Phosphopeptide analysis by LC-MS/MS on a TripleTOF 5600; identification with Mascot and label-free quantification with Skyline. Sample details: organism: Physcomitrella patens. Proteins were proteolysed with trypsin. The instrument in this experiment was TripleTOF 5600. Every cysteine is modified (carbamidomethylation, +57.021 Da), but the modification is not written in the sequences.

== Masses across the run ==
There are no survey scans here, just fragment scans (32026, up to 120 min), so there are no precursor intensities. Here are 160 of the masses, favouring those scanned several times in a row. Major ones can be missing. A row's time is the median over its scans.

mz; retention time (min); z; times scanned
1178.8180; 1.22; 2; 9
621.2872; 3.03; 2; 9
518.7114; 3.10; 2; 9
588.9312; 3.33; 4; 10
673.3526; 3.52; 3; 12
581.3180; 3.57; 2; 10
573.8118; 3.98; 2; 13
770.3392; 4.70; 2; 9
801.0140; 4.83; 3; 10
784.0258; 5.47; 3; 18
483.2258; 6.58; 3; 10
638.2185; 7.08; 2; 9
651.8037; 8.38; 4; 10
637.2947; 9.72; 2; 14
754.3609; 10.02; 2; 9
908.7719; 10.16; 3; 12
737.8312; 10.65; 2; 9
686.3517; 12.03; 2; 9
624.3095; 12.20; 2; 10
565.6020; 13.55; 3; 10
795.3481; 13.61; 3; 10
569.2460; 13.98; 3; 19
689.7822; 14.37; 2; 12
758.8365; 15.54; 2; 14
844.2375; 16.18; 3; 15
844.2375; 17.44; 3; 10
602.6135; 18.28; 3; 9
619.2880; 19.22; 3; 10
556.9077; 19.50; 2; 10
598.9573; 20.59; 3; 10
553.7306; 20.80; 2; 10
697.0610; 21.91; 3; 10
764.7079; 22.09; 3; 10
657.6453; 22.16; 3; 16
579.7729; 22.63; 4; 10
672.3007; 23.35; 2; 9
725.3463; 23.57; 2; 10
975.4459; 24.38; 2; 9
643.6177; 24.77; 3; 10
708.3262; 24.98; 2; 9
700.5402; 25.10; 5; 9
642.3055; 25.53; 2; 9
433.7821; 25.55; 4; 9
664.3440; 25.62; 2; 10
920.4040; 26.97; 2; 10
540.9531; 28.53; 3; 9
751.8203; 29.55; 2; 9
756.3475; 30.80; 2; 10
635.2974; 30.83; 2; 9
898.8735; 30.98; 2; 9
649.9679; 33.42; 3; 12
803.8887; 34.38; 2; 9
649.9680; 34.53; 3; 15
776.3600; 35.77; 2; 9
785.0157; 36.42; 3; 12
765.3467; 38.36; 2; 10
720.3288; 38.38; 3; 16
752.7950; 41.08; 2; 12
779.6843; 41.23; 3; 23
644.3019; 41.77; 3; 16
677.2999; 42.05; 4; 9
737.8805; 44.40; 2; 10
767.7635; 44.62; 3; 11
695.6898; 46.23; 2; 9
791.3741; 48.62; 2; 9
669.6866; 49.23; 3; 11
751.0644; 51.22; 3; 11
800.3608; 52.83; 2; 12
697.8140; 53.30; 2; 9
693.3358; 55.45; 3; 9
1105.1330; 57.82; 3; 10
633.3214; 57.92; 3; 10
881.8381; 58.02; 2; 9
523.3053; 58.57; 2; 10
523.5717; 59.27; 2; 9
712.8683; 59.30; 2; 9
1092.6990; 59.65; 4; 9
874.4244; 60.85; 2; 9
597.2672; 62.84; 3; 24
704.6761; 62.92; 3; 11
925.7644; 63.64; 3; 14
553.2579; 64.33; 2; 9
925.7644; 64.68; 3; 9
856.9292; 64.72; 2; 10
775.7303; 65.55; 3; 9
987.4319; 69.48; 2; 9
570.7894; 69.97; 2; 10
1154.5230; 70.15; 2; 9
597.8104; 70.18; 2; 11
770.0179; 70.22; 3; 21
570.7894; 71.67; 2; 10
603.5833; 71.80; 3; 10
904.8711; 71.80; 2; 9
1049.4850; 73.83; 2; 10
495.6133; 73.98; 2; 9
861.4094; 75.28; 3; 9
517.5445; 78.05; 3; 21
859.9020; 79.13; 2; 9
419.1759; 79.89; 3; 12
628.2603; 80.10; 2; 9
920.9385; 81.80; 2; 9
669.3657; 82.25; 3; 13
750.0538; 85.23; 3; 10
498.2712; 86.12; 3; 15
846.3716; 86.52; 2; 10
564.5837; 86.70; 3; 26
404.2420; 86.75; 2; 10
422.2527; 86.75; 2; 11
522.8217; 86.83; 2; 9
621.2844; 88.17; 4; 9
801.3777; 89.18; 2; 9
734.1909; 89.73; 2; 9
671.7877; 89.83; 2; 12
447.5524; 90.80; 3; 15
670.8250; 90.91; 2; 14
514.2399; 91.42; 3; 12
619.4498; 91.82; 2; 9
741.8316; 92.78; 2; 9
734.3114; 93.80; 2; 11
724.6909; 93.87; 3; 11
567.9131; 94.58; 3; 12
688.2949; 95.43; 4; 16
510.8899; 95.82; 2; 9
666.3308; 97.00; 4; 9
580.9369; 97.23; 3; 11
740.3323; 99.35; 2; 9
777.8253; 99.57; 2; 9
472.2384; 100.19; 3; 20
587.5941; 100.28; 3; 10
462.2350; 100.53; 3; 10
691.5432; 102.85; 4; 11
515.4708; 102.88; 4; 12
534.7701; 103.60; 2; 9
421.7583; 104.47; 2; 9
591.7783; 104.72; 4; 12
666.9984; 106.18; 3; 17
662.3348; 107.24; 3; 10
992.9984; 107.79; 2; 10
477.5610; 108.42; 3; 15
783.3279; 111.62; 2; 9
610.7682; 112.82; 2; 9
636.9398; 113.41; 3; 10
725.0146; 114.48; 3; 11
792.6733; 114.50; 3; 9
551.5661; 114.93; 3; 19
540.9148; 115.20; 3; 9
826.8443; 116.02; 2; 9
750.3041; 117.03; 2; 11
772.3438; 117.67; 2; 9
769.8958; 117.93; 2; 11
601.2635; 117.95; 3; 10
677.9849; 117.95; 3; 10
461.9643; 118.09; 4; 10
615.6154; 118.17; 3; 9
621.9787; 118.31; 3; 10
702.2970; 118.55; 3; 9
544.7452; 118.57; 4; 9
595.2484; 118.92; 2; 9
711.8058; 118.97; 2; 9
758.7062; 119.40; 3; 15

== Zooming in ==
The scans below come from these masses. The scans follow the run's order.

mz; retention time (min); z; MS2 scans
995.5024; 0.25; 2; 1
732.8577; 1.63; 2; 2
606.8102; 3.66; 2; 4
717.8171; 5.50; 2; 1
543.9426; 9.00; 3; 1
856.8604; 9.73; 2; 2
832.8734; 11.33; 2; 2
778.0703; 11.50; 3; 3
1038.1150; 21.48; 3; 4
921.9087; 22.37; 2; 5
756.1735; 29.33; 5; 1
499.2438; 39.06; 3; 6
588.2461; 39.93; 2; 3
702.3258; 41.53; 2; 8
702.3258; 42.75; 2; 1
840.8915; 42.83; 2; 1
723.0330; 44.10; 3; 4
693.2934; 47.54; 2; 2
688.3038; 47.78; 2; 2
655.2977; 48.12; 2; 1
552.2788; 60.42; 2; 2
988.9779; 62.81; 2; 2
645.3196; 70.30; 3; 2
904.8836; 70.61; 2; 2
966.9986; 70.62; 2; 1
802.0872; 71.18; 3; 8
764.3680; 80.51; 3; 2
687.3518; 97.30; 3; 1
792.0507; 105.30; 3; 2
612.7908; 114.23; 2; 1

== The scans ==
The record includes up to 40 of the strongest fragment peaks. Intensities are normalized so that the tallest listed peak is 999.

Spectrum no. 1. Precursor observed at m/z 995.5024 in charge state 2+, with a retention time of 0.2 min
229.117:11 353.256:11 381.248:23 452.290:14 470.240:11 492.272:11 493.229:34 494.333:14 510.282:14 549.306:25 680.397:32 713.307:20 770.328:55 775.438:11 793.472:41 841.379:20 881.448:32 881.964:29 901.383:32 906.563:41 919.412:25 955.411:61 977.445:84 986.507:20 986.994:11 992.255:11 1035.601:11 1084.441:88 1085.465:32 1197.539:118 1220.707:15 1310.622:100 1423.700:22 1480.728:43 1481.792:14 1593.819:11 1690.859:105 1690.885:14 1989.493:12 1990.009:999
Suggested sequence: EVAPLGLLIENAGGYSSDGK (0.90)
Explained peaks:
229.117 11 b2
353.256 11 ?
381.248 23 int VAPL
452.290 14 ?
470.240 11 ?
492.272 11 ?
493.229 34 y5
494.333 14 int PLGLL
510.282 14 b5
549.306 25 b6-H2O
680.397 32 b7
713.307 20 y7
770.328 55 y8
775.438 11 ?
793.472 41 b8
841.379 20 y9
881.448 32 y18 2+
881.964 29 ?
901.383 32 ?
906.563 41 b9
919.412 25 ?
955.411 61 y10
977.445 84 ?
986.507 20 parent-H2O 2+
986.994 11 parent-NH3 2+
992.255 11 ?
1035.601 11 b10
1084.441 88 y11
1085.465 32 ?
1197.539 118 y12
1220.707 15 b12
1310.622 100 y13
1423.700 22 y14
1480.728 43 y15
1481.792 14 ?
1593.819 11 y16
1690.859 105 y17
1690.885 14 ?
1989.493 12 ?
1990.009 999 parent

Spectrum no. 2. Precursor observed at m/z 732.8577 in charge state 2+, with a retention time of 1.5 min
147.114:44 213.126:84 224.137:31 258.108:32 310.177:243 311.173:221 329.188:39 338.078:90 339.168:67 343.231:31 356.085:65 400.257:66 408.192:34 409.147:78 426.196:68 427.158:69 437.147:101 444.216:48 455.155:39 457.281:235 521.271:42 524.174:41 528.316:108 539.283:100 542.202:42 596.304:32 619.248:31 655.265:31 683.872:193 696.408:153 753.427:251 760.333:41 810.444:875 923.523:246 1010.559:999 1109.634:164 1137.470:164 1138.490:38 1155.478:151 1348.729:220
Suggested sequence: S(ph)STVSLGGPAAGGPVK (0.55); else SS(ph)TVSLGGPAAGGPVK (0.40)
Same sequence; the site is what is uncertain.
Explained peaks, assuming the first:
147.114 44 y1
213.126 84 ?
224.137 31 ?
258.108 32 b3-H3PO4
310.177 243 ?
311.173 221 int GGPV
329.188 39 ?
338.078 90 b3-H2O
339.168 67 ?
343.231 31 y3
356.085 65 b3
400.257 66 y4
408.192 34 ?
409.147 78 ?
426.196 68 ?
427.158 69 a4
437.147 101 b4-H2O
444.216 48 b5-H3PO4
455.155 39 b4
457.281 235 y5
521.271 42 ?
524.174 41 b5-H2O
528.316 108 y6
539.283 100 ?
542.202 42 ?
596.304 32 ?
619.248 31 ?
655.265 31 b6
683.872 193 parent-H3PO4 2+
696.408 153 y8
753.427 251 y9
760.333 41 ?
810.444 875 y10
923.523 246 y11
1010.559 999 y12
1109.634 164 y13
1137.470 164 ?
1138.490 38 ?
1155.478 151 ?
1348.729 220 ?

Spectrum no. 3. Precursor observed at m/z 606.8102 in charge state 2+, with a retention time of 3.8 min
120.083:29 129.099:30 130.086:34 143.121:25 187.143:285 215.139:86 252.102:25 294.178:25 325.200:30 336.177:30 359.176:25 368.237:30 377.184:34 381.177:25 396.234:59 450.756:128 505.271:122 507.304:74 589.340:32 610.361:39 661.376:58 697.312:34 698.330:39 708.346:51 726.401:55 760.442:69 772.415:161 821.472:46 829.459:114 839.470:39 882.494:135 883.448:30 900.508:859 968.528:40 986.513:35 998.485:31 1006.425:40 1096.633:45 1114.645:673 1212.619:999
Suggested sequence: TLAS(ph)VRPNFK (0.99)
Explained peaks:
120.083 29 immonium F
129.099 30 ?
130.086 34 y1-NH3
143.121 25 ?
187.143 285 a2
215.139 86 b2
252.102 25 ?
294.178 25 y2
325.200 30 ?
336.177 30 ?
359.176 25 ?
368.237 30 ?
377.184 34 ?
381.177 25 ?
396.234 59 ?
450.756 128 y8-H3PO4 2+
505.271 122 y4
507.304 74 y9-H3PO4 2+
589.340 32 ?
610.361 39 b6-H3PO4
661.376 58 y5
697.312 34 ?
698.330 39 ?
708.346 51 b6
726.401 55 ?
760.442 69 y6
772.415 161 ?
821.472 46 b8-H3PO4
829.459 114 y7-H3PO4
839.470 39 ?
882.494 135 ?
883.448 30 ?
900.508 859 y8-H3PO4
968.528 40 b9-H3PO4
986.513 35 ?
998.485 31 y8
1006.425 40 ?
1096.633 45 ?
1114.645 673 ?
1212.619 999 ?

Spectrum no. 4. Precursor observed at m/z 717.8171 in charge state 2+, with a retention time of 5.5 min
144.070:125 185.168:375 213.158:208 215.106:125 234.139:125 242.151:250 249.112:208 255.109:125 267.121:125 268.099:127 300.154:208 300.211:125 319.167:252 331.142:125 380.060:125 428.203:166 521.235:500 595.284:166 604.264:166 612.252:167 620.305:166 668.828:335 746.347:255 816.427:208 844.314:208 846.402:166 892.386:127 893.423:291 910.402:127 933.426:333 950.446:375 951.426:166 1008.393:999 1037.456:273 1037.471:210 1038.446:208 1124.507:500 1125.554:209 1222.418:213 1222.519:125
Suggested sequence: LVSSGFS(ph)GVSDGSR (0.98)
Explained peaks:
144.070 125 ?
185.168 375 a2
213.158 208 b2
215.106 125 ?
234.139 125 ?
242.151 250 ?
249.112 208 ?
255.109 125 ?
267.121 125 ?
268.099 127 ?
300.154 208 ?
300.211 125 ?
319.167 252 y3
331.142 125 ?
380.060 125 ?
428.203 166 ?
521.235 500 y5
595.284 166 ?
604.264 166 ?
612.252 167 ?
620.305 166 y6
668.828 335 parent-H3PO4 2+
746.347 255 y8-H3PO4
816.427 208 b9-H3PO4
844.314 208 y8
846.402 166 ?
892.386 127 ?
893.423 291 y9-H3PO4
910.402 127 ?
933.426 333 ?
950.446 375 y10-H3PO4
951.426 166 ?
1008.393 999 ?
1037.456 273 ?
1037.471 210 y11-H3PO4
1038.446 208 ?
1124.507 500 y12-H3PO4
1125.554 209 ?
1222.418 213 ?
1222.519 125 ?

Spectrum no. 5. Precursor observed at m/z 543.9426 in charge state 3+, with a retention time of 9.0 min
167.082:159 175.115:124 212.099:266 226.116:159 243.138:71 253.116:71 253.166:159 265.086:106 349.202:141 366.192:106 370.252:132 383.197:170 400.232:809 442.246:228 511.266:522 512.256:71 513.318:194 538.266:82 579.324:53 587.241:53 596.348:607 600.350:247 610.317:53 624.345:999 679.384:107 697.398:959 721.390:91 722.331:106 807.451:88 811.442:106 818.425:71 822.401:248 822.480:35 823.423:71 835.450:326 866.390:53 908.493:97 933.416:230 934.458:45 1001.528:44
Suggested sequence: LRGDS(ph)LPNPSIPQR (0.99)
Explained peaks:
167.082 159 ?
175.115 124 ?
212.099 266 ?
226.116 159 ?
243.138 71 ?
253.116 71 ?
253.166 159 b2-NH3
265.086 106 ?
349.202 141 y6 2+
366.192 106 ?
370.252 132 ?
383.197 170 y3-NH3
400.232 809 y3
442.246 228 b4
511.266 522 b5-H3PO4
512.256 71 ?
513.318 194 y4
538.266 82 parent-NH3 3+
579.324 53 ?
587.241 53 ?
596.348 607 ?
600.350 247 y5
610.317 53 ?
624.345 999 b6-H3PO4
679.384 107 y6-H2O
697.398 959 y6
721.390 91 b7-H3PO4
722.331 106 b6
807.451 88 ?
811.442 106 y7
818.425 71 ?
822.401 248 ?
822.480 35 ?
823.423 71 ?
835.450 326 b8-H3PO4
866.390 53 ?
908.493 97 y8
933.416 230 b8
934.458 45 ?
1001.528 44 ?

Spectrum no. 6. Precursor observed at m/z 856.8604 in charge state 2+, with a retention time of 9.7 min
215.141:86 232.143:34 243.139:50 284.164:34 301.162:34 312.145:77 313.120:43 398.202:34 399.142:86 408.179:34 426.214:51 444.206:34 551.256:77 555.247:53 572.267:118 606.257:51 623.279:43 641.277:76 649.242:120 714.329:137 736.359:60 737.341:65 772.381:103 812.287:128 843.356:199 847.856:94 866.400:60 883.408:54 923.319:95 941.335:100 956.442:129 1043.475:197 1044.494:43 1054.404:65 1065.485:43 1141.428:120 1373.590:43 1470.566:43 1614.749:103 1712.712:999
Suggested sequence: ELSNQSIEYSYS(ph)GR (0.95)
Explained peaks:
215.141 86 a2
232.143 34 y2
243.139 50 ?
284.164 34 ?
301.162 34 y3-H3PO4
312.145 77 ?
313.120 43 ?
398.202 34 ?
399.142 86 y3
408.179 34 ?
426.214 51 ?
444.206 34 b4
551.256 77 y5-H3PO4
555.247 53 b5-NH3
572.267 118 b5
606.257 51 ?
623.279 43 ?
641.277 76 b6-H2O
649.242 120 y5
714.329 137 y6-H3PO4
736.359 60 ?
737.341 65 ?
772.381 103 b7
812.287 128 y6
843.356 199 y7-H3PO4
847.856 94 parent-H2O 2+
866.400 60 ?
883.408 54 b8-H2O
923.319 95 y7-H2O
941.335 100 y7
956.442 129 y8-H3PO4
1043.475 197 y9-H3PO4
1044.494 43 ?
1054.404 65 y8
1065.485 43 ?
1141.428 120 ?
1373.590 43 ?
1470.566 43 y12
1614.749 103 ?
1712.712 999 parent

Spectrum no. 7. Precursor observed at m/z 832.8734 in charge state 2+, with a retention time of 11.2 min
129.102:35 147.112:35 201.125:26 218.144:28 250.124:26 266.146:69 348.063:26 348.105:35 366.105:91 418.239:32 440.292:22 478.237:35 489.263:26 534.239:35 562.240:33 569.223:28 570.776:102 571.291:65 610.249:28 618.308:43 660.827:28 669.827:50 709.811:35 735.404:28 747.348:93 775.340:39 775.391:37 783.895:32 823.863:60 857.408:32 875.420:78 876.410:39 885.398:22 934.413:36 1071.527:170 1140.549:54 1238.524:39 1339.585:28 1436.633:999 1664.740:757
Suggested sequence: DIPTS(ph)PVQEEAEAAK (0.99)
Explained peaks:
129.102 35 y1-H2O
147.112 35 y1
201.125 26 a2
218.144 28 ?
250.124 26 ?
266.146 69 ?
348.063 26 ?
348.105 35 ?
366.105 91 int PTS(ph)
418.239 32 ?
440.292 22 ?
478.237 35 ?
489.263 26 y5
534.239 35 ?
562.240 33 ?
569.223 28 ?
570.776 102 y11-H3PO4 2+
571.291 65 ?
610.249 28 ?
618.308 43 y6
660.827 28 ?
669.827 50 y13-H3PO4 2+
709.811 35 y13-H2O 2+
735.404 28 ?
747.348 93 y7
775.340 39 ?
775.391 37 ?
783.895 32 ?
823.863 60 parent-H2O 2+
857.408 32 y8-H2O
875.420 78 ?
876.410 39 ?
885.398 22 ?
934.413 36 ?
1071.527 170 y10
1140.549 54 y11-H3PO4
1238.524 39 y11
1339.585 28 y12
1436.633 999 y13
1664.740 757 parent

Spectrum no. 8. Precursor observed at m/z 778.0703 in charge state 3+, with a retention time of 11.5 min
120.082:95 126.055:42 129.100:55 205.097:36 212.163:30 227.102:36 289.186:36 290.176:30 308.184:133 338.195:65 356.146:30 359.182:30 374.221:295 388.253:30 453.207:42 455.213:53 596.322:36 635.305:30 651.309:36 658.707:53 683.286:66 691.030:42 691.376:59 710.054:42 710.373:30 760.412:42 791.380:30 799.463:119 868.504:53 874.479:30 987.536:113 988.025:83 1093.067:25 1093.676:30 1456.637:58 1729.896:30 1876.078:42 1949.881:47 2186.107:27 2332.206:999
Suggested sequence: FGGPPEEVTVKPKS(ph)PQSVVAAK (0.98)
Explained peaks:
120.082 95 immonium F
126.055 42 ?
129.100 55 ?
205.097 36 b2
212.163 30 ?
227.102 36 ?
289.186 36 y3
290.176 30 ?
308.184 133 ?
338.195 65 ?
356.146 30 int PEE
359.182 30 ?
374.221 295 ?
388.253 30 y4
453.207 42 ?
455.213 53 int PEEV
596.322 36 y11 2+
635.305 30 ?
651.309 36 ?
658.707 53 ?
683.286 66 ?
691.030 42 y19 3+
691.376 59 ?
710.054 42 ?
710.373 30 ?
760.412 42 y14 2+
791.380 30 ?
799.463 119 y8
868.504 53 y9-H3PO4
874.479 30 y16 2+
987.536 113 y18 2+
988.025 83 ?
1093.067 25 y21 2+
1093.676 30 ?
1456.637 58 ?
1729.896 30 y16-H2O
1876.078 42 y18-H3PO4
1949.881 47 ?
2186.107 27 b21
2332.206 999 parent

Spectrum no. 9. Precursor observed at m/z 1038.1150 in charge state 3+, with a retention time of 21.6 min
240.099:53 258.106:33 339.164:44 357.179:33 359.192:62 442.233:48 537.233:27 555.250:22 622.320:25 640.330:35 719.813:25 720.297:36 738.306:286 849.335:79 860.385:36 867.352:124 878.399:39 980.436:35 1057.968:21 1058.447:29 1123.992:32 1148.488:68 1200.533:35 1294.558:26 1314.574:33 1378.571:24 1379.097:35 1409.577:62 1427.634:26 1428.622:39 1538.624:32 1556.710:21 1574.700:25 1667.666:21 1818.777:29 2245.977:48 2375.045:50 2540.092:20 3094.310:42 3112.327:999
Suggested sequence: EQVSEPHAPDQNLEEDEQGIEPTT(ph)PDK (0.98)
Explained peaks:
240.099 53 b2-H2O
258.106 33 b2
339.164 44 b3-H2O
357.179 33 b3
359.192 62 y3
442.233 48 y4-H3PO4
537.233 27 b10-NH3 2+
555.250 22 b5-H2O
622.320 25 ?
640.330 35 y6-H3PO4
719.813 25 ?
720.297 36 y6-H2O
738.306 286 y6
849.335 79 y7-H2O
860.385 36 b8-H2O
867.352 124 y7
878.399 39 b8
980.436 35 y8
1057.968 21 b19-H2O 2+
1058.447 29 b19-NH3 2+
1123.992 32 ?
1148.488 68 y10-NH3
1200.533 35 b11-H2O
1294.558 26 y11
1314.574 33 b12-H2O
1378.571 24 y24 2+
1379.097 35 ?
1409.577 62 y12
1427.634 26 b13-H2O
1428.622 39 b13-NH3
1538.624 32 y13
1556.710 21 b14-H2O
1574.700 25 b14
1667.666 21 y14
1818.777 29 b16
2245.977 48 b20
2375.045 50 b21
2540.092 20 y22
3094.310 42 ?
3112.327 999 parent

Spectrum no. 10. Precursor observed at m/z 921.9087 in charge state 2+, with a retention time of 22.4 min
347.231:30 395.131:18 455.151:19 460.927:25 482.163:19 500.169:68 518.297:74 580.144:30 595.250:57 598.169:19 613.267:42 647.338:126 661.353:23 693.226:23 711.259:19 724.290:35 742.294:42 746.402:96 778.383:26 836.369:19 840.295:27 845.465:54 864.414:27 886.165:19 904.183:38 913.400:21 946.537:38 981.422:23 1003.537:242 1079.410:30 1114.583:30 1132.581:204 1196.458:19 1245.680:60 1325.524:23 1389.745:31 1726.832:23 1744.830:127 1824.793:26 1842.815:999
Suggested sequence: DGGGS(ph)GSIEGTVVEGNSIK (0.90); else DGGGSGS(ph)IEGTVVEGNSIK (0.05)
Same sequence; the site is what is uncertain.
Explained peaks, assuming the first:
347.231 30 y3
395.131 18 ?
455.151 19 ?
460.927 25 ?
482.163 19 ?
500.169 68 b7-H3PO4
518.297 74 y5
580.144 30 b7-H2O
595.250 57 ?
598.169 19 ?
613.267 42 b8-H3PO4
647.338 126 y6
661.353 23 ?
693.226 23 b8-H2O
711.259 19 ?
724.290 35 ?
742.294 42 b9-H3PO4
746.402 96 y7
778.383 26 ?
836.369 19 ?
840.295 27 ?
845.465 54 y8
864.414 27 ?
886.165 19 ?
904.183 38 ?
913.400 21 parent-NH3 2+
946.537 38 y9
981.422 23 ?
1003.537 242 y10
1079.410 30 b12-H2O
1114.583 30 y11-H2O
1132.581 204 y11
1196.458 19 ?
1245.680 60 y12
1325.524 23 b14
1389.745 31 y14
1726.832 23 ?
1744.830 127 ?
1824.793 26 ?
1842.815 999 parent

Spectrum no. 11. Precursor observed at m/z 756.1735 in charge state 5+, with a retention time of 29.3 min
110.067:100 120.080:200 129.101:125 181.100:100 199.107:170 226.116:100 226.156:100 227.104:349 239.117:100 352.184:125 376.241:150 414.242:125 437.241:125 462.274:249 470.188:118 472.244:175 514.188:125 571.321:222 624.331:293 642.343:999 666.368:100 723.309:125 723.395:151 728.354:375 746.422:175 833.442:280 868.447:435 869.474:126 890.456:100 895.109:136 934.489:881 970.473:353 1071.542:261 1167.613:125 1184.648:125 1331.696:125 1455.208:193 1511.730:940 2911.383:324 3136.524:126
Suggested sequence: DKVEVAPEPEDGAGPKPDEGDEALFLHTSGTTSRPK (0.90)
Explained peaks:
110.067 100 ?
120.080 200 immonium F
129.101 125 ?
181.100 100 ?
199.107 170 ?
226.116 100 b2-H2O
226.156 100 y2-H2O
227.104 349 b2-NH3
239.117 100 int HT
352.184 125 ?
376.241 150 ?
414.242 125 ?
437.241 125 ?
462.274 249 ?
470.188 118 int PEDGA
472.244 175 b4
514.188 125 ?
571.321 222 y5-NH3
624.331 293 b6-H2O
642.343 999 b6
666.368 100 y12 2+
723.309 125 ?
723.395 151 ?
728.354 375 ?
746.422 175 y7
833.442 280 y8
868.447 435 b8
869.474 126 ?
890.456 100 ?
895.109 136 y26 3+
934.489 881 y9
970.473 353 y28 3+
1071.542 261 ?
1167.613 125 y11-NH3
1184.648 125 y11
1331.696 125 y12
1455.208 193 y28 2+
1511.730 940 ?
2911.383 324 ?
3136.524 126 ?

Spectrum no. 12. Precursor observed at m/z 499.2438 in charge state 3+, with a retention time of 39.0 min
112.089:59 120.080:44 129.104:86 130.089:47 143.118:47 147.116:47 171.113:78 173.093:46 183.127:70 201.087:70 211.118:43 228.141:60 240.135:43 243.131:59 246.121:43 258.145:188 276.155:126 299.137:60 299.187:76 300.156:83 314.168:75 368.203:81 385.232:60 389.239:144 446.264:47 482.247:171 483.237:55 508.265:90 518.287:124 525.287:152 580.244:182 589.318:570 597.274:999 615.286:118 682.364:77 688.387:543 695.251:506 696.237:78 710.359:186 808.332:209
Suggested sequence: RAAS(ph)NDLVAELEK (0.99)
Explained peaks:
112.089 59 ?
120.080 44 ?
129.104 86 ?
130.089 47 ?
143.118 47 int VA-CO
147.116 47 y1
171.113 78 int VA
173.093 46 int AE-CO
183.127 70 ?
201.087 70 int AE
211.118 43 b2-NH3
228.141 60 ?
240.135 43 ?
243.131 59 ?
246.121 43 ?
258.145 188 y2-H2O
276.155 126 y2
299.137 60 b6-H3PO4 2+
299.187 76 b3
300.156 83 int VAE
314.168 75 ?
368.203 81 b4-H3PO4
385.232 60 ?
389.239 144 y3
446.264 47 ?
482.247 171 b5-H3PO4
483.237 55 ?
508.265 90 ?
518.287 124 y4
525.287 152 ?
580.244 182 ?
589.318 570 y5
597.274 999 b6-H3PO4
615.286 118 ?
682.364 77 ?
688.387 543 y6
695.251 506 b6
696.237 78 ?
710.359 186 b7-H3PO4
808.332 209 b7

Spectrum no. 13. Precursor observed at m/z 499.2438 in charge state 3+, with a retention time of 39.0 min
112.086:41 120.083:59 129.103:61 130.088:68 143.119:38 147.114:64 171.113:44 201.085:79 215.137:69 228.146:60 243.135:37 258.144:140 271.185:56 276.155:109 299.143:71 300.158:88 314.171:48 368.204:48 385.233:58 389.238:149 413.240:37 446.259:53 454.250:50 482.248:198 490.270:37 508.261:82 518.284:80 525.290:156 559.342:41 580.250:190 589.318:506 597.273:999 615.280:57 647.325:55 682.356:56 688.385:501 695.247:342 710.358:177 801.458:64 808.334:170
Same precursor as scan 12 and at about the same time. The peaks in common include that scan's b6, b7, y1, y2, y3, y4, y5 and y6.
Suggested sequence: RAAS(ph)NDLVAELEK (0.99)
Explained peaks:
112.086 41 immonium R-NH3
120.083 59 ?
129.103 61 y1-H2O
130.088 68 y1-NH3
143.119 38 int VA-CO
147.114 64 y1
171.113 44 int VA
201.085 79 int AE
215.137 69 int EL-CO
228.146 60 b2
243.135 37 int EL
258.144 140 y2-H2O
271.185 56 a3
276.155 109 y2
299.143 71 b6-H3PO4 2+
300.158 88 ?
314.171 48 int AEL
368.204 48 b4-H3PO4
385.233 58 ?
389.238 149 y3
413.240 37 int LVAE
446.259 53 ?
454.250 50 ?
482.248 198 b5-H3PO4
490.270 37 ?
508.261 82 ?
518.284 80 y4
525.290 156 ?
559.342 41 ?
580.250 190 ?
589.318 506 y5
597.273 999 b6-H3PO4
615.280 57 ?
647.325 55 ?
682.356 56 ?
688.385 501 y6
695.247 342 b6
710.358 177 b7-H3PO4
801.458 64 y7
808.334 170 b7

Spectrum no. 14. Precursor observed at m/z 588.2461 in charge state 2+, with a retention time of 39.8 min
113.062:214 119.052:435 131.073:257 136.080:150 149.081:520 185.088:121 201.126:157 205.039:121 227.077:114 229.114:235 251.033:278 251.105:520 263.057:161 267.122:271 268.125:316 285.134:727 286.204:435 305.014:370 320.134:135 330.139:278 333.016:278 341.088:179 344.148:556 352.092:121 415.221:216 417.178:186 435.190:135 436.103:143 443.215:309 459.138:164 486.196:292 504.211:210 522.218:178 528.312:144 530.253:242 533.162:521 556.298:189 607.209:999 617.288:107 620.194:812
Suggested sequence: IDDVISPSS(ph)Y (0.85); else IDDVISPS(ph)SY (0.10)
Same sequence; the site is what is uncertain.
Explained peaks, assuming the first:
113.062 214 ?
119.052 435 ?
131.073 257 ?
136.080 150 ?
149.081 520 ?
185.088 121 ?
201.126 157 a2
205.039 121 ?
227.077 114 ?
229.114 235 b2
251.033 278 ?
251.105 520 y2-H3PO4
263.057 161 ?
267.122 271 ?
268.125 316 ?
285.134 727 ?
286.204 435 ?
305.014 370 ?
320.134 135 ?
330.139 278 ?
333.016 278 ?
341.088 179 ?
344.148 556 b3
352.092 121 int PSS(ph)
415.221 216 a4
417.178 186 ?
435.190 135 y4-H3PO4
436.103 143 ?
443.215 309 b4
459.138 164 ?
486.196 292 ?
504.211 210 ?
522.218 178 y5-H3PO4
528.312 144 ?
530.253 242 ?
533.162 521 y4
556.298 189 b5
607.209 999 ?
617.288 107 ?
620.194 812 y5

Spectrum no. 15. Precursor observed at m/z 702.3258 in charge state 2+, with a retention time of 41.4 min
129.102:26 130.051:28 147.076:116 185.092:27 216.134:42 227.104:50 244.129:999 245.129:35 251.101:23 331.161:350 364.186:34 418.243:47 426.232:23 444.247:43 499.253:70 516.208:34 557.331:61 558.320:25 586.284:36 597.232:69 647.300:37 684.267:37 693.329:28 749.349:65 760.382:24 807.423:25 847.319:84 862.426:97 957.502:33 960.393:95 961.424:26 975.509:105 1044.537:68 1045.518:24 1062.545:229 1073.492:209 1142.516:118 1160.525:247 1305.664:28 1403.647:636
Suggested sequence: SKS(ph)DVSYLLSPQ (0.95)
Explained peaks:
129.102 26 ?
130.051 28 y1-NH3
147.076 116 y1
185.092 27 int SP
216.134 42 b2
227.104 50 y2-NH3
244.129 999 y2
245.129 35 ?
251.101 23 int SY
331.161 350 y3
364.186 34 int SYL
418.243 47 ?
426.232 23 y4-H2O
444.247 43 y4
499.253 70 b5-H3PO4
516.208 34 ?
557.331 61 y5
558.320 25 ?
586.284 36 b6-H3PO4
597.232 69 b5
647.300 37 ?
684.267 37 b6
693.329 28 parent-H2O 2+
749.349 65 b7-H3PO4
760.382 24 ?
807.423 25 y7
847.319 84 b7
862.426 97 b8-H3PO4
957.502 33 ?
960.393 95 b8
961.424 26 ?
975.509 105 b9-H3PO4
1044.537 68 ?
1045.518 24 ?
1062.545 229 b10-H3PO4
1073.492 209 b9
1142.516 118 b10-H2O
1160.525 247 b10
1305.664 28 ?
1403.647 636 parent

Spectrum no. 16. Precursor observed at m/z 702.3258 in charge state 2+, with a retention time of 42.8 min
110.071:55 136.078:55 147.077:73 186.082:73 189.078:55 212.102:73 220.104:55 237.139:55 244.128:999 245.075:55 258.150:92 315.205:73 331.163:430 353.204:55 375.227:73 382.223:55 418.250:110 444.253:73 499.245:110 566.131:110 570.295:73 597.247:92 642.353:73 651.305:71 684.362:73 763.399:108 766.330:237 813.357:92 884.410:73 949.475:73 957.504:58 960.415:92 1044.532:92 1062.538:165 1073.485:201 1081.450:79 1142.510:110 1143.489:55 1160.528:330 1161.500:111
Suggested sequence: SKSDVS(ph)YLLSPQ (0.25); else S(ph)KSDVSYLLSPQ (0.20); else SKS(ph)DVSYLLSPQ (0.15); else SKSDVSY(ph)LLSPQ (0.05)
Same sequence; the site is what is uncertain.
Explained peaks, assuming the first:
110.071 55 ?
136.078 55 immonium Y
147.077 73 y1
186.082 73 ?
189.078 55 ?
212.102 73 ?
220.104 55 ?
237.139 55 ?
244.128 999 y2
245.075 55 ?
258.150 92 ?
315.205 73 ?
331.163 430 y3
353.204 55 ?
375.227 73 ?
382.223 55 ?
418.250 110 ?
444.253 73 y4
499.245 110 b5-H2O
566.131 110 ?
570.295 73 ?
597.247 92 ?
642.353 73 ?
651.305 71 ?
684.362 73 ?
763.399 108 ?
766.330 237 ?
813.357 92 ?
884.410 73 ?
949.475 73 ?
957.504 58 ?
960.415 92 b8
1044.532 92 ?
1062.538 165 b10-H3PO4
1073.485 201 b9
1081.450 79 ?
1142.510 110 b10-H2O
1143.489 55 b10-NH3
1160.528 330 b10
1161.500 111 ?

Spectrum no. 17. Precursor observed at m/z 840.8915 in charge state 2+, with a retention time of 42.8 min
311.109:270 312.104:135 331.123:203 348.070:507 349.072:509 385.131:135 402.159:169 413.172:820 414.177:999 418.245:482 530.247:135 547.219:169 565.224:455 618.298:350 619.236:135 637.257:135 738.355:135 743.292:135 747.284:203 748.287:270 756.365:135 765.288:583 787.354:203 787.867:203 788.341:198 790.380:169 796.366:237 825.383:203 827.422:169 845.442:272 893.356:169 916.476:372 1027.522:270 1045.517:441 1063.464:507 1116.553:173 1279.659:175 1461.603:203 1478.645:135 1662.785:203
Suggested sequence: SNEAYAEAGGIAEQSIA (0.99)
Explained peaks:
311.109 270 ?
312.104 135 ?
331.123 203 b3
348.070 507 ?
349.072 509 ?
385.131 135 b4-NH3
402.159 169 b4
413.172 820 ?
414.177 999 ?
418.245 482 ?
530.247 135 y5-NH3
547.219 169 b5-H2O
565.224 455 b5
618.298 350 y6
619.236 135 b6-NH3
637.257 135 ?
738.355 135 ?
743.292 135 ?
747.284 203 b7-H2O
748.287 270 b7-NH3
756.365 135 ?
765.288 583 ?
787.354 203 ?
787.867 203 ?
788.341 198 ?
790.380 169 ?
796.366 237 ?
825.383 203 ?
827.422 169 y9-H2O
845.442 272 y9
893.356 169 b9
916.476 372 y10
1027.522 270 y11-H2O
1045.517 441 y11
1063.464 507 b11
1116.553 173 y12
1279.659 175 ?
1461.603 203 b15-NH3
1478.645 135 b15
1662.785 203 ?

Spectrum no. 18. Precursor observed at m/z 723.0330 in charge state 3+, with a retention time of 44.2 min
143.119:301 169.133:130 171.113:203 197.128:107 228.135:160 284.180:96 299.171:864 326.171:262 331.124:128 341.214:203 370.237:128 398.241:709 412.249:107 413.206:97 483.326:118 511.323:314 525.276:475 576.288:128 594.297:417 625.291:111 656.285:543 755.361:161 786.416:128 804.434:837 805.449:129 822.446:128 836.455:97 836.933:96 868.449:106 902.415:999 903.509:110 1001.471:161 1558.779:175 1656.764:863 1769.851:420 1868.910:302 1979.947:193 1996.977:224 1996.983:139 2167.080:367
Suggested sequence: AVQVLPVESQDVPLS(ph)PSGHK (0.90)
Explained peaks:
143.119 301 a2
169.133 130 int PV-CO
171.113 203 b2
197.128 107 int PV
228.135 160 int VQ
284.180 96 ?
299.171 864 b3
326.171 262 int PVE
331.124 128 int SQD
341.214 203 ?
370.237 128 ?
398.241 709 b4
412.249 107 ?
413.206 97 int PVES
483.326 118 a5
511.323 314 b5
525.276 475 y5
576.288 128 ?
594.297 417 y6-H3PO4
625.291 111 ?
656.285 543 int PVESQD
755.361 161 ?
786.416 128 ?
804.434 837 y8-H3PO4
805.449 129 ?
822.446 128 ?
836.455 97 ?
836.933 96 ?
868.449 106 ?
902.415 999 y8
903.509 110 y9-H3PO4
1001.471 161 ?
1558.779 175 y15-H3PO4
1656.764 863 y15
1769.851 420 y16
1868.910 302 y17
1979.947 193 y18-NH3
1996.977 224 y18
1996.983 139 ?
2167.080 367 parent

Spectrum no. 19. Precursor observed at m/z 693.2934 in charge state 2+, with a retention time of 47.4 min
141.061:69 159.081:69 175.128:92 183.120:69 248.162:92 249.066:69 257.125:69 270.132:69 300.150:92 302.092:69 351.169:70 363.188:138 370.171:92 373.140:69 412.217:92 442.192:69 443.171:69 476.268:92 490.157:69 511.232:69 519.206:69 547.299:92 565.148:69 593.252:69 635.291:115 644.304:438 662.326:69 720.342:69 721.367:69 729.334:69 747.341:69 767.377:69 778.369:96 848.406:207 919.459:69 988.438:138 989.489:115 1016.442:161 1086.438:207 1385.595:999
Suggested sequence: DALS(ph)AADDALDTK (0.99)
Explained peaks:
141.061 69 ?
159.081 69 ?
175.128 92 ?
183.120 69 ?
248.162 92 y2
249.066 69 ?
257.125 69 ?
270.132 69 ?
300.150 92 b3
302.092 69 ?
351.169 70 ?
363.188 138 y3
370.171 92 ?
373.140 69 ?
412.217 92 ?
442.192 69 ?
443.171 69 ?
476.268 92 y4
490.157 69 ?
511.232 69 ?
519.206 69 ?
547.299 92 y5
565.148 69 ?
593.252 69 ?
635.291 115 ?
644.304 438 parent-H3PO4 2+
662.326 69 y6
720.342 69 ?
721.367 69 ?
729.334 69 ?
747.341 69 ?
767.377 69 ?
778.369 96 ?
848.406 207 y8
919.459 69 ?
988.438 138 ?
989.489 115 ?
1016.442 161 ?
1086.438 207 y10
1385.595 999 ?

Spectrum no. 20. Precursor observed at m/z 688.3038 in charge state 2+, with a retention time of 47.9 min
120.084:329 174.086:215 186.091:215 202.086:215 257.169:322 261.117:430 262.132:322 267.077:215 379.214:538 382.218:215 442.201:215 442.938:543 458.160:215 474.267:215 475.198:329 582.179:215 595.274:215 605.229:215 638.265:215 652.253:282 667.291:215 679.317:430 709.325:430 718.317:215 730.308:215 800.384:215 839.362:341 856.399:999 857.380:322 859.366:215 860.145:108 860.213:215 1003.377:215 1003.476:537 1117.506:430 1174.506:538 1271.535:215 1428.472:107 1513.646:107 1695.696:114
Suggested sequence: NSGNFFNSEFGR (0.99)
Explained peaks:
120.084 329 ?
174.086 215 a2
186.091 215 ?
202.086 215 b2
257.169 322 ?
261.117 430 ?
262.132 322 ?
267.077 215 ?
379.214 538 y3
382.218 215 ?
442.201 215 ?
442.938 543 ?
458.160 215 ?
474.267 215 ?
475.198 329 ?
582.179 215 ?
595.274 215 y5
605.229 215 ?
638.265 215 ?
652.253 282 ?
667.291 215 b6
679.317 430 ?
709.325 430 y6
718.317 215 ?
730.308 215 ?
800.384 215 ?
839.362 341 y7-NH3
856.399 999 y7
857.380 322 ?
859.366 215 ?
860.145 108 ?
860.213 215 ?
1003.377 215 ?
1003.476 537 y8
1117.506 430 y9
1174.506 538 y10
1271.535 215 ?
1428.472 107 ?
1513.646 107 ?
1695.696 114 ?

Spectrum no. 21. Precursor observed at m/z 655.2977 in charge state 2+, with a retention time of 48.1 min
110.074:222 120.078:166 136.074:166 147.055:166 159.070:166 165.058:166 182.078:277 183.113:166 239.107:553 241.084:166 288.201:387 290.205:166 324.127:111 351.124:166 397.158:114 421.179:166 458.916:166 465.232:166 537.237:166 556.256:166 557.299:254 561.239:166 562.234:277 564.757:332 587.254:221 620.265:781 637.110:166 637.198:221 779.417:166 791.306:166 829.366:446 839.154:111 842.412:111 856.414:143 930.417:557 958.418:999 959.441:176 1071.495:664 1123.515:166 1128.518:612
Suggested sequence: DAEDRLEELGY (0.99)
Explained peaks:
110.074 222 ?
120.078 166 ?
136.074 166 immonium Y
147.055 166 ?
159.070 166 ?
165.058 166 ?
182.078 277 y1
183.113 166 ?
239.107 553 y2
241.084 166 ?
288.201 387 ?
290.205 166 ?
324.127 111 ?
351.124 166 ?
397.158 114 ?
421.179 166 ?
458.916 166 ?
465.232 166 ?
537.237 166 ?
556.256 166 b10-NH3 2+
557.299 254 ?
561.239 166 ?
562.234 277 ?
564.757 332 b10 2+
587.254 221 b5
620.265 781 ?
637.110 166 ?
637.198 221 ?
779.417 166 ?
791.306 166 ?
829.366 446 b7
839.154 111 ?
842.412 111 ?
856.414 143 ?
930.417 557 a8
958.418 999 b8
959.441 176 ?
1071.495 664 b9
1123.515 166 y9
1128.518 612 b10

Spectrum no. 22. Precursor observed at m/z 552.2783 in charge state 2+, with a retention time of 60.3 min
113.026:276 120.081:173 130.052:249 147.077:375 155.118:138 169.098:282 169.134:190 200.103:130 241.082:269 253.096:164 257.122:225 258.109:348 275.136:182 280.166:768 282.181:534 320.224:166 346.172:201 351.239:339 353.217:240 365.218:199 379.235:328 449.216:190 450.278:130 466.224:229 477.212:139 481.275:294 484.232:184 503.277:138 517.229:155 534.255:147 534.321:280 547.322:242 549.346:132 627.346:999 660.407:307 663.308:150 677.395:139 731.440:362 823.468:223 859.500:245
Suggested sequence: S(ph)LPVPALAQQ (0.99)
Explained peaks:
113.026 276 ?
120.081 173 ?
130.052 249 y1-NH3
147.077 375 y1
155.118 138 ?
169.098 282 int PA
169.134 190 ?
200.103 130 int AQ
241.082 269 ?
253.096 164 a2
257.122 225 y2-H2O
258.109 348 y2-NH3
275.136 182 y2
280.166 768 b3-H3PO4
282.181 534 int PAL
320.224 166 ?
346.172 201 y3
351.239 339 ?
353.217 240 int PALA
365.218 199 int PVPA
379.235 328 b4-H3PO4
449.216 190 a4
450.278 130 ?
466.224 229 ?
477.212 139 b4
481.275 294 int PALAQ
484.232 184 ?
503.277 138 ?
517.229 155 ?
534.255 147 ?
534.321 280 ?
547.322 242 b6-H3PO4
549.346 132 ?
627.346 999 y6
660.407 307 b7-H3PO4
663.308 150 ?
677.395 139 ?
731.440 362 b8-H3PO4
823.468 223 y8
859.500 245 b9-H3PO4

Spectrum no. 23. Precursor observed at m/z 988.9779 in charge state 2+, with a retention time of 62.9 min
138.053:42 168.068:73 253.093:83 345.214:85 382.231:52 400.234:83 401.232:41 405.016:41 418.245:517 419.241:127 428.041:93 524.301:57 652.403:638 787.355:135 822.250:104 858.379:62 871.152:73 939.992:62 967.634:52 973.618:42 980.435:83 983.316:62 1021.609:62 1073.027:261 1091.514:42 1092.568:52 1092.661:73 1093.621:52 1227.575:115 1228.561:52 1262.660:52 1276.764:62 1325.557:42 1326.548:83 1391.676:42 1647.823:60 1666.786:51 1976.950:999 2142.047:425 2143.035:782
Suggested sequence: S(ph)SNNM(ox)AAIANAALPPLPTK (0.85)
Explained peaks:
138.053 42 ?
168.068 73 ?
253.093 83 ?
345.214 85 y3
382.231 52 ?
400.234 83 ?
401.232 41 ?
405.016 41 ?
418.245 517 ?
419.241 127 ?
428.041 93 ?
524.301 57 ?
652.403 638 y6
787.355 135 ?
822.250 104 ?
858.379 62 b9-H3PO4
871.152 73 ?
939.992 62 parent-H3PO4 2+
967.634 52 ?
973.618 42 ?
980.435 83 ?
983.316 62 ?
1021.609 62 y10
1073.027 261 ?
1091.514 42 ?
1092.568 52 ?
1092.661 73 ?
1093.621 52 ?
1227.575 115 b13-H3PO4
1228.561 52 ?
1262.660 52 ?
1276.764 62 y13
1325.557 42 b13
1326.548 83 ?
1391.676 42 ?
1647.823 60 ?
1666.786 51 ?
1976.950 999 parent
2142.047 425 ?
2143.035 782 ?

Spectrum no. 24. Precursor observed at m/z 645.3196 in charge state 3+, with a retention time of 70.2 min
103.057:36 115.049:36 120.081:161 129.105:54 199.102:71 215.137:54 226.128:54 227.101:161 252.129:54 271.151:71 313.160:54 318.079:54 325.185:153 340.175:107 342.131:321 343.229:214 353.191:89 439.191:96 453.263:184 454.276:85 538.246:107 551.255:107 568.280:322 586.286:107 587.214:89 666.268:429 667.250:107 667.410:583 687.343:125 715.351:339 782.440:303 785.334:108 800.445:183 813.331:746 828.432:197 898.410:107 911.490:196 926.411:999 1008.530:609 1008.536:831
Suggested sequence: RNS(ph)IDFLPEDPVQPVK (0.99)
Explained peaks:
103.057 36 ?
115.049 36 ?
120.081 161 immonium F
129.105 54 ?
199.102 71 ?
215.137 54 ?
226.128 54 ?
227.101 161 int PE
252.129 54 ?
271.151 71 b2
313.160 54 ?
318.079 54 ?
325.185 153 int PVQ
340.175 107 b3-H3PO4
342.131 321 int PED
343.229 214 y3
353.191 89 ?
439.191 96 ?
453.263 184 b4-H3PO4
454.276 85 ?
538.246 107 ?
551.255 107 ?
568.280 322 b5-H3PO4
586.286 107 ?
587.214 89 ?
666.268 429 b5
667.250 107 ?
667.410 583 y6
687.343 125 ?
715.351 339 b6-H3PO4
782.440 303 y7
785.334 108 a6
800.445 183 ?
813.331 746 b6
828.432 197 b7-H3PO4
898.410 107 ?
911.490 196 y8
926.411 999 b7
1008.530 609 ?
1008.536 831 y9

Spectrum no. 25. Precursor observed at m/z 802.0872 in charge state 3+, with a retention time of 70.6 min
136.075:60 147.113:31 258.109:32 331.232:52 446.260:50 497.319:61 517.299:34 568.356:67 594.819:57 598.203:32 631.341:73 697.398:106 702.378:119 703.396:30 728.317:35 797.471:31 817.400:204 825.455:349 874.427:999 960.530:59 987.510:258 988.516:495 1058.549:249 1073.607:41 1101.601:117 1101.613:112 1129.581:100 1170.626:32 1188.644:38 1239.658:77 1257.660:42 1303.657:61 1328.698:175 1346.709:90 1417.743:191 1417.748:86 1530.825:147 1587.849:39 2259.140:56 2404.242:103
Suggested sequence: RVQLAEQYLSSAALGDANADAIK (0.99)
Explained peaks:
136.075 60 immonium Y
147.113 31 y1
258.109 32 int EQ
331.232 52 y3
446.260 50 y4
497.319 61 b4
517.299 34 y5
568.356 67 b5
594.819 57 b10 2+
598.203 32 ?
631.341 73 y6
697.398 106 b6
702.378 119 y7
703.396 30 ?
728.317 35 ?
797.471 31 ?
817.400 204 y8
825.455 349 b7
874.427 999 y9
960.530 59 a8
987.510 258 y10
988.516 495 b8
1058.549 249 y11
1073.607 41 a9
1101.601 117 b9
1101.613 112 ?
1129.581 100 y12
1170.626 32 b10-H2O
1188.644 38 b10
1239.658 77 ?
1257.660 42 b11-H2O
1303.657 61 y14
1328.698 175 b12-H2O
1346.709 90 b12
1417.743 191 b13
1417.748 86 ?
1530.825 147 b14
1587.849 39 b15
2259.140 56 ?
2404.242 103 parent

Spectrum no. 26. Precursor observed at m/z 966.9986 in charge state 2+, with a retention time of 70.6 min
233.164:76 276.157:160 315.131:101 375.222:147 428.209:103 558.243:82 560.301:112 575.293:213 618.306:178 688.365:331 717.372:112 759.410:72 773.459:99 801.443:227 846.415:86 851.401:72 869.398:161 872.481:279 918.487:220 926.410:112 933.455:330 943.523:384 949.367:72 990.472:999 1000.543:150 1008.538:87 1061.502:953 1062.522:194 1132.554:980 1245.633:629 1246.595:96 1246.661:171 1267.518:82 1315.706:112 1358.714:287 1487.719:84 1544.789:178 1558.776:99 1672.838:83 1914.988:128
Suggested sequence: FLQGEIIAAGSEVNEVEK (0.99)
Explained peaks:
233.164 76 a2
276.157 160 y2
315.131 101 int QGE
375.222 147 y3
428.209 103 ?
558.243 82 ?
560.301 112 ?
575.293 213 b5
618.306 178 y5
688.365 331 b6
717.372 112 y6
759.410 72 ?
773.459 99 a7
801.443 227 b7
846.415 86 y7
851.401 72 ?
869.398 161 ?
872.481 279 b8
918.487 220 ?
926.410 112 ?
933.455 330 y8
943.523 384 b9
949.367 72 ?
990.472 999 y9
1000.543 150 b10
1008.538 87 ?
1061.502 953 y10
1062.522 194 ?
1132.554 980 y11
1245.633 629 y12
1246.595 96 ?
1246.661 171 ?
1267.518 82 ?
1315.706 112 b13
1358.714 287 y13
1487.719 84 ?
1544.789 178 y15
1558.776 99 b15
1672.838 83 y16
1914.988 128 ?

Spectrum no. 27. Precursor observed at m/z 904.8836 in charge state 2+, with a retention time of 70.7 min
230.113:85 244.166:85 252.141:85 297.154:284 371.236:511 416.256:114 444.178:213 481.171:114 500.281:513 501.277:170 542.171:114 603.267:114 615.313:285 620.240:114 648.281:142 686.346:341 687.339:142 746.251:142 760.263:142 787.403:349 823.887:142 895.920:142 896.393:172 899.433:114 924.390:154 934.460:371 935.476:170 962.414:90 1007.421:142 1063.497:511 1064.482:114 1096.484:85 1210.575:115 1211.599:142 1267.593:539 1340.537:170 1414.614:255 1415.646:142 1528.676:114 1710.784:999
Suggested sequence: S(ph)LNM(ox)GFEFTADEPVR (0.99)
Explained peaks:
230.113 85 ?
244.166 85 ?
252.141 85 ?
297.154 284 b3-H3PO4
371.236 511 y3
416.256 114 ?
444.178 213 ?
481.171 114 int M(ox)GFE
500.281 513 y4
501.277 170 ?
542.171 114 b4
603.267 114 ?
615.313 285 y5
620.240 114 ?
648.281 142 b6-H3PO4
686.346 341 y6
687.339 142 ?
746.251 142 b6
760.263 142 ?
787.403 349 y7
823.887 142 ?
895.920 142 ?
896.393 172 ?
899.433 114 ?
924.390 154 b8-H3PO4
934.460 371 y8
935.476 170 ?
962.414 90 ?
1007.421 142 ?
1063.497 511 y9
1064.482 114 ?
1096.484 85 b10-H3PO4
1210.575 115 y10
1211.599 142 ?
1267.593 539 y11
1340.537 170 b12-H3PO4
1414.614 255 y12
1415.646 142 ?
1528.676 114 y13
1710.784 999 ?

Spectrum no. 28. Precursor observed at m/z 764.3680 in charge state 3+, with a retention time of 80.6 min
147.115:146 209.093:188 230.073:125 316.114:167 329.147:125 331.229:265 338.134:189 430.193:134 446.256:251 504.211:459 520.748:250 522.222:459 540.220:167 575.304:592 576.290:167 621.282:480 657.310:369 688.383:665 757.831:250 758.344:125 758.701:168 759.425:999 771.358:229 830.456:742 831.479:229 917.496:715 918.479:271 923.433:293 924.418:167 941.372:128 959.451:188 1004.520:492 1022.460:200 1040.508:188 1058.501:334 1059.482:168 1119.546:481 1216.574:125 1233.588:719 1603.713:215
Suggested sequence: EPETTVNSTVNDSSAAIEDALK (0.99)
Explained peaks:
147.115 146 y1
209.093 188 b2-H2O
230.073 125 ?
316.114 167 int EDA
329.147 125 int VND
331.229 265 y3
338.134 189 b3-H2O
430.193 134 int TVND
446.256 251 y4
504.211 459 ?
520.748 250 ?
522.222 459 ?
540.220 167 b5-H2O
575.304 592 y5
576.290 167 ?
621.282 480 ?
657.310 369 b6
688.383 665 y6
757.831 250 ?
758.344 125 ?
758.701 168 parent-NH3 3+
759.425 999 y7
771.358 229 b7
830.456 742 y8
831.479 229 ?
917.496 715 y9
918.479 271 ?
923.433 293 ?
924.418 167 ?
941.372 128 ?
959.451 188 ?
1004.520 492 y10
1022.460 200 ?
1040.508 188 b10-H2O
1058.501 334 b10
1059.482 168 ?
1119.546 481 y11
1216.574 125 y12-NH3
1233.588 719 y12
1603.713 215 b16

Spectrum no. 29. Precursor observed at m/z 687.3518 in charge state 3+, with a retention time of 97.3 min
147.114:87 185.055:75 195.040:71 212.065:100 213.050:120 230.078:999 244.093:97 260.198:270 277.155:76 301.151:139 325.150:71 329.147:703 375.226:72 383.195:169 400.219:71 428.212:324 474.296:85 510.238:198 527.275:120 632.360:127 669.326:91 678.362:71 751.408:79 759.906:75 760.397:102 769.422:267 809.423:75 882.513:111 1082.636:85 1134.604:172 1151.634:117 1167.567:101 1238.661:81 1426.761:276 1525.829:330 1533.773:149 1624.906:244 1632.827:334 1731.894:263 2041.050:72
Suggested sequence: no peptide assigned

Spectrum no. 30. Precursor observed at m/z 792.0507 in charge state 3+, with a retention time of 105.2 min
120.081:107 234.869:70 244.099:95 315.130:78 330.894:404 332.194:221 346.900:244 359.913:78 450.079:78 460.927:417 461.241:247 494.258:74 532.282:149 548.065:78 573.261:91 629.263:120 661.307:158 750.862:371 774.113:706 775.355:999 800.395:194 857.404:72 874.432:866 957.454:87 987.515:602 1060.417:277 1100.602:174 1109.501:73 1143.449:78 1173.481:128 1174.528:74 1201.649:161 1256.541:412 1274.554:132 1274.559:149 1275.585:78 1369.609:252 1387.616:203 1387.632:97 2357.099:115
Suggested sequence: GGFAM(ox)VHDNDITILVNEAENAK (0.85)
Explained peaks:
120.081 107 immonium F
234.869 70 ?
244.099 95 ?
315.130 78 int NEA
330.894 404 ?
332.194 221 y3
346.900 244 ?
359.913 78 ?
450.079 78 ?
460.927 417 ?
461.241 247 y4
494.258 74 y9 2+
532.282 149 y5
548.065 78 ?
573.261 91 ?
629.263 120 b12-NH3 2+
661.307 158 y6
750.862 371 b14 2+
774.113 706 ?
775.355 999 y7
800.395 194 b15 2+
857.404 72 b16 2+
874.432 866 y8
957.454 87 b18 2+
987.515 602 y9
1060.417 277 b10
1100.602 174 y10
1109.501 73 b11-CH4SO
1143.449 78 ?
1173.481 128 b11
1174.528 74 ?
1201.649 161 y11
1256.541 412 b12-H2O
1274.554 132 b12
1274.559 149 ?
1275.585 78 ?
1369.609 252 b13-H2O
1387.616 203 ?
1387.632 97 b13
2357.099 115 ?

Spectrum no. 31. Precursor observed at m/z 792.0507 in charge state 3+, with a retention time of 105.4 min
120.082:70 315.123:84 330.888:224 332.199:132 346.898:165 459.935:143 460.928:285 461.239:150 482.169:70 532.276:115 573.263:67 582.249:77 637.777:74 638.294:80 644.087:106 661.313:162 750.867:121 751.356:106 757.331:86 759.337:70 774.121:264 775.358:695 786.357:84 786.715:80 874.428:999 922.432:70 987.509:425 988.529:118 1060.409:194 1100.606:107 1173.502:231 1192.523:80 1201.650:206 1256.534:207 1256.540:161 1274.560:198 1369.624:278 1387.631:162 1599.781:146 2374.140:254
The same precursor as scan 30 and at about the same time. Recurring here: scan 30's y4, y5, y6, y7, y8, y9, y10 and y11.
Suggested sequence: GGFAM(ox)VHDNDITILVNEAENAK (0.85)
Explained peaks:
120.082 70 immonium F
315.123 84 ?
330.888 224 ?
332.199 132 y3
346.898 165 ?
459.935 143 ?
460.928 285 ?
461.239 150 y4
482.169 70 ?
532.276 115 y5
573.263 67 ?
582.249 77 ?
637.777 74 b12 2+
638.294 80 ?
644.087 106 ?
661.313 162 y6
750.867 121 b14 2+
751.356 106 ?
757.331 86 ?
759.337 70 ?
774.121 264 ?
775.358 695 y7
786.357 84 ?
786.715 80 ?
874.428 999 y8
922.432 70 ?
987.509 425 y9
988.529 118 ?
1060.409 194 b10
1100.606 107 y10
1173.502 231 b11
1192.523 80 ?
1201.650 206 y11
1256.534 207 b12-H2O
1256.540 161 ?
1274.560 198 b12
1369.624 278 b13-H2O
1387.631 162 b13
1599.781 146 b15
2374.140 254 parent

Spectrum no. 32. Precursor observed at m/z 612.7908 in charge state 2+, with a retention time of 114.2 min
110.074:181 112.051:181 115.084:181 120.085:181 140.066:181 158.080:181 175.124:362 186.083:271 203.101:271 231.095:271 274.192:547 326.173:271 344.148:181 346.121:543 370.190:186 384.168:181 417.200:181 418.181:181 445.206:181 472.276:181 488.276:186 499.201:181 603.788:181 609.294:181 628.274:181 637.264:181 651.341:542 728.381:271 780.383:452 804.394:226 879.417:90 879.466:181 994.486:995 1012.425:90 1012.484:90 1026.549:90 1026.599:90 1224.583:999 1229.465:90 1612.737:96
Suggested sequence: TEDVEYVDVR (0.99)
Explained peaks:
110.074 181 ?
112.051 181 ?
115.084 181 ?
120.085 181 ?
140.066 181 ?
158.080 181 ?
175.124 362 ?
186.083 271 ?
203.101 271 a2
231.095 271 b2
274.192 547 ?
326.173 271 y5 2+
344.148 181 ?
346.121 543 b3
370.190 186 ?
384.168 181 ?
417.200 181 ?
418.181 181 ?
445.206 181 ?
472.276 181 ?
488.276 186 y4
499.201 181 ?
603.788 181 parent-H2O 2+
609.294 181 ?
628.274 181 ?
637.264 181 ?
651.341 542 y5
728.381 271 ?
780.383 452 y6
804.394 226 ?
879.417 90 ?
879.466 181 y7
994.486 995 y8
1012.425 90 ?
1012.484 90 ?
1026.549 90 ?
1026.599 90 ?
1224.583 999 ?
1229.465 90 ?
1612.737 96 ?

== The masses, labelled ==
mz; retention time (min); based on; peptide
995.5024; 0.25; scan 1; EVAPLGLLIENAGGYSSDGK
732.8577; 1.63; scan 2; S(ph)STVSLGGPAAGGPVK (site uncertain)
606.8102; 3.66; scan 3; TLAS(ph)VRPNFK
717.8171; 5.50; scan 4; LVSSGFS(ph)GVSDGSR
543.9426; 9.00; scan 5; LRGDS(ph)LPNPSIPQR
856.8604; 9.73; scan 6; ELSNQSIEYSYS(ph)GR
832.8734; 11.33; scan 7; DIPTS(ph)PVQEEAEAAK
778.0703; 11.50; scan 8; FGGPPEEVTVKPKS(ph)PQSVVAAK
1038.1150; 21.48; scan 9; EQVSEPHAPDQNLEEDEQGIEPTT(ph)PDK
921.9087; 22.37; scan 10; DGGGS(ph)GSIEGTVVEGNSIK (site uncertain)
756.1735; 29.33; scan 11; DKVEVAPEPEDGAGPKPDEGDEALFLHTSGTTSRPK
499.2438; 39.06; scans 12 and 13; RAAS(ph)NDLVAELEK
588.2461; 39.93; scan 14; IDDVISPSS(ph)Y (site uncertain)
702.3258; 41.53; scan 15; SKS(ph)DVSYLLSPQ
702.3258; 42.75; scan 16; SKSDVS(ph)YLLSPQ (only a guess)
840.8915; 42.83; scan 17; SNEAYAEAGGIAEQSIA
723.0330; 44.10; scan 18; AVQVLPVESQDVPLS(ph)PSGHK
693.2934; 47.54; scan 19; DALS(ph)AADDALDTK
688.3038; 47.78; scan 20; NSGNFFNSEFGR
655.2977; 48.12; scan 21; DAEDRLEELGY
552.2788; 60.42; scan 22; S(ph)LPVPALAQQ
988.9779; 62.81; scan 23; S(ph)SNNM(ox)AAIANAALPPLPTK
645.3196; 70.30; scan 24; RNS(ph)IDFLPEDPVQPVK
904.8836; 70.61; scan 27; S(ph)LNM(ox)GFEFTADEPVR
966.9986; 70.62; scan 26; FLQGEIIAAGSEVNEVEK
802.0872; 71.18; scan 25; RVQLAEQYLSSAALGDANADAIK
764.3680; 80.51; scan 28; EPETTVNSTVNDSSAAIEDALK
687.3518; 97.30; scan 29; unassigned
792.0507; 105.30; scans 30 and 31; GGFAM(ox)VHDNDITILVNEAENAK
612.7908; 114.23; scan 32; TEDVEYVDVR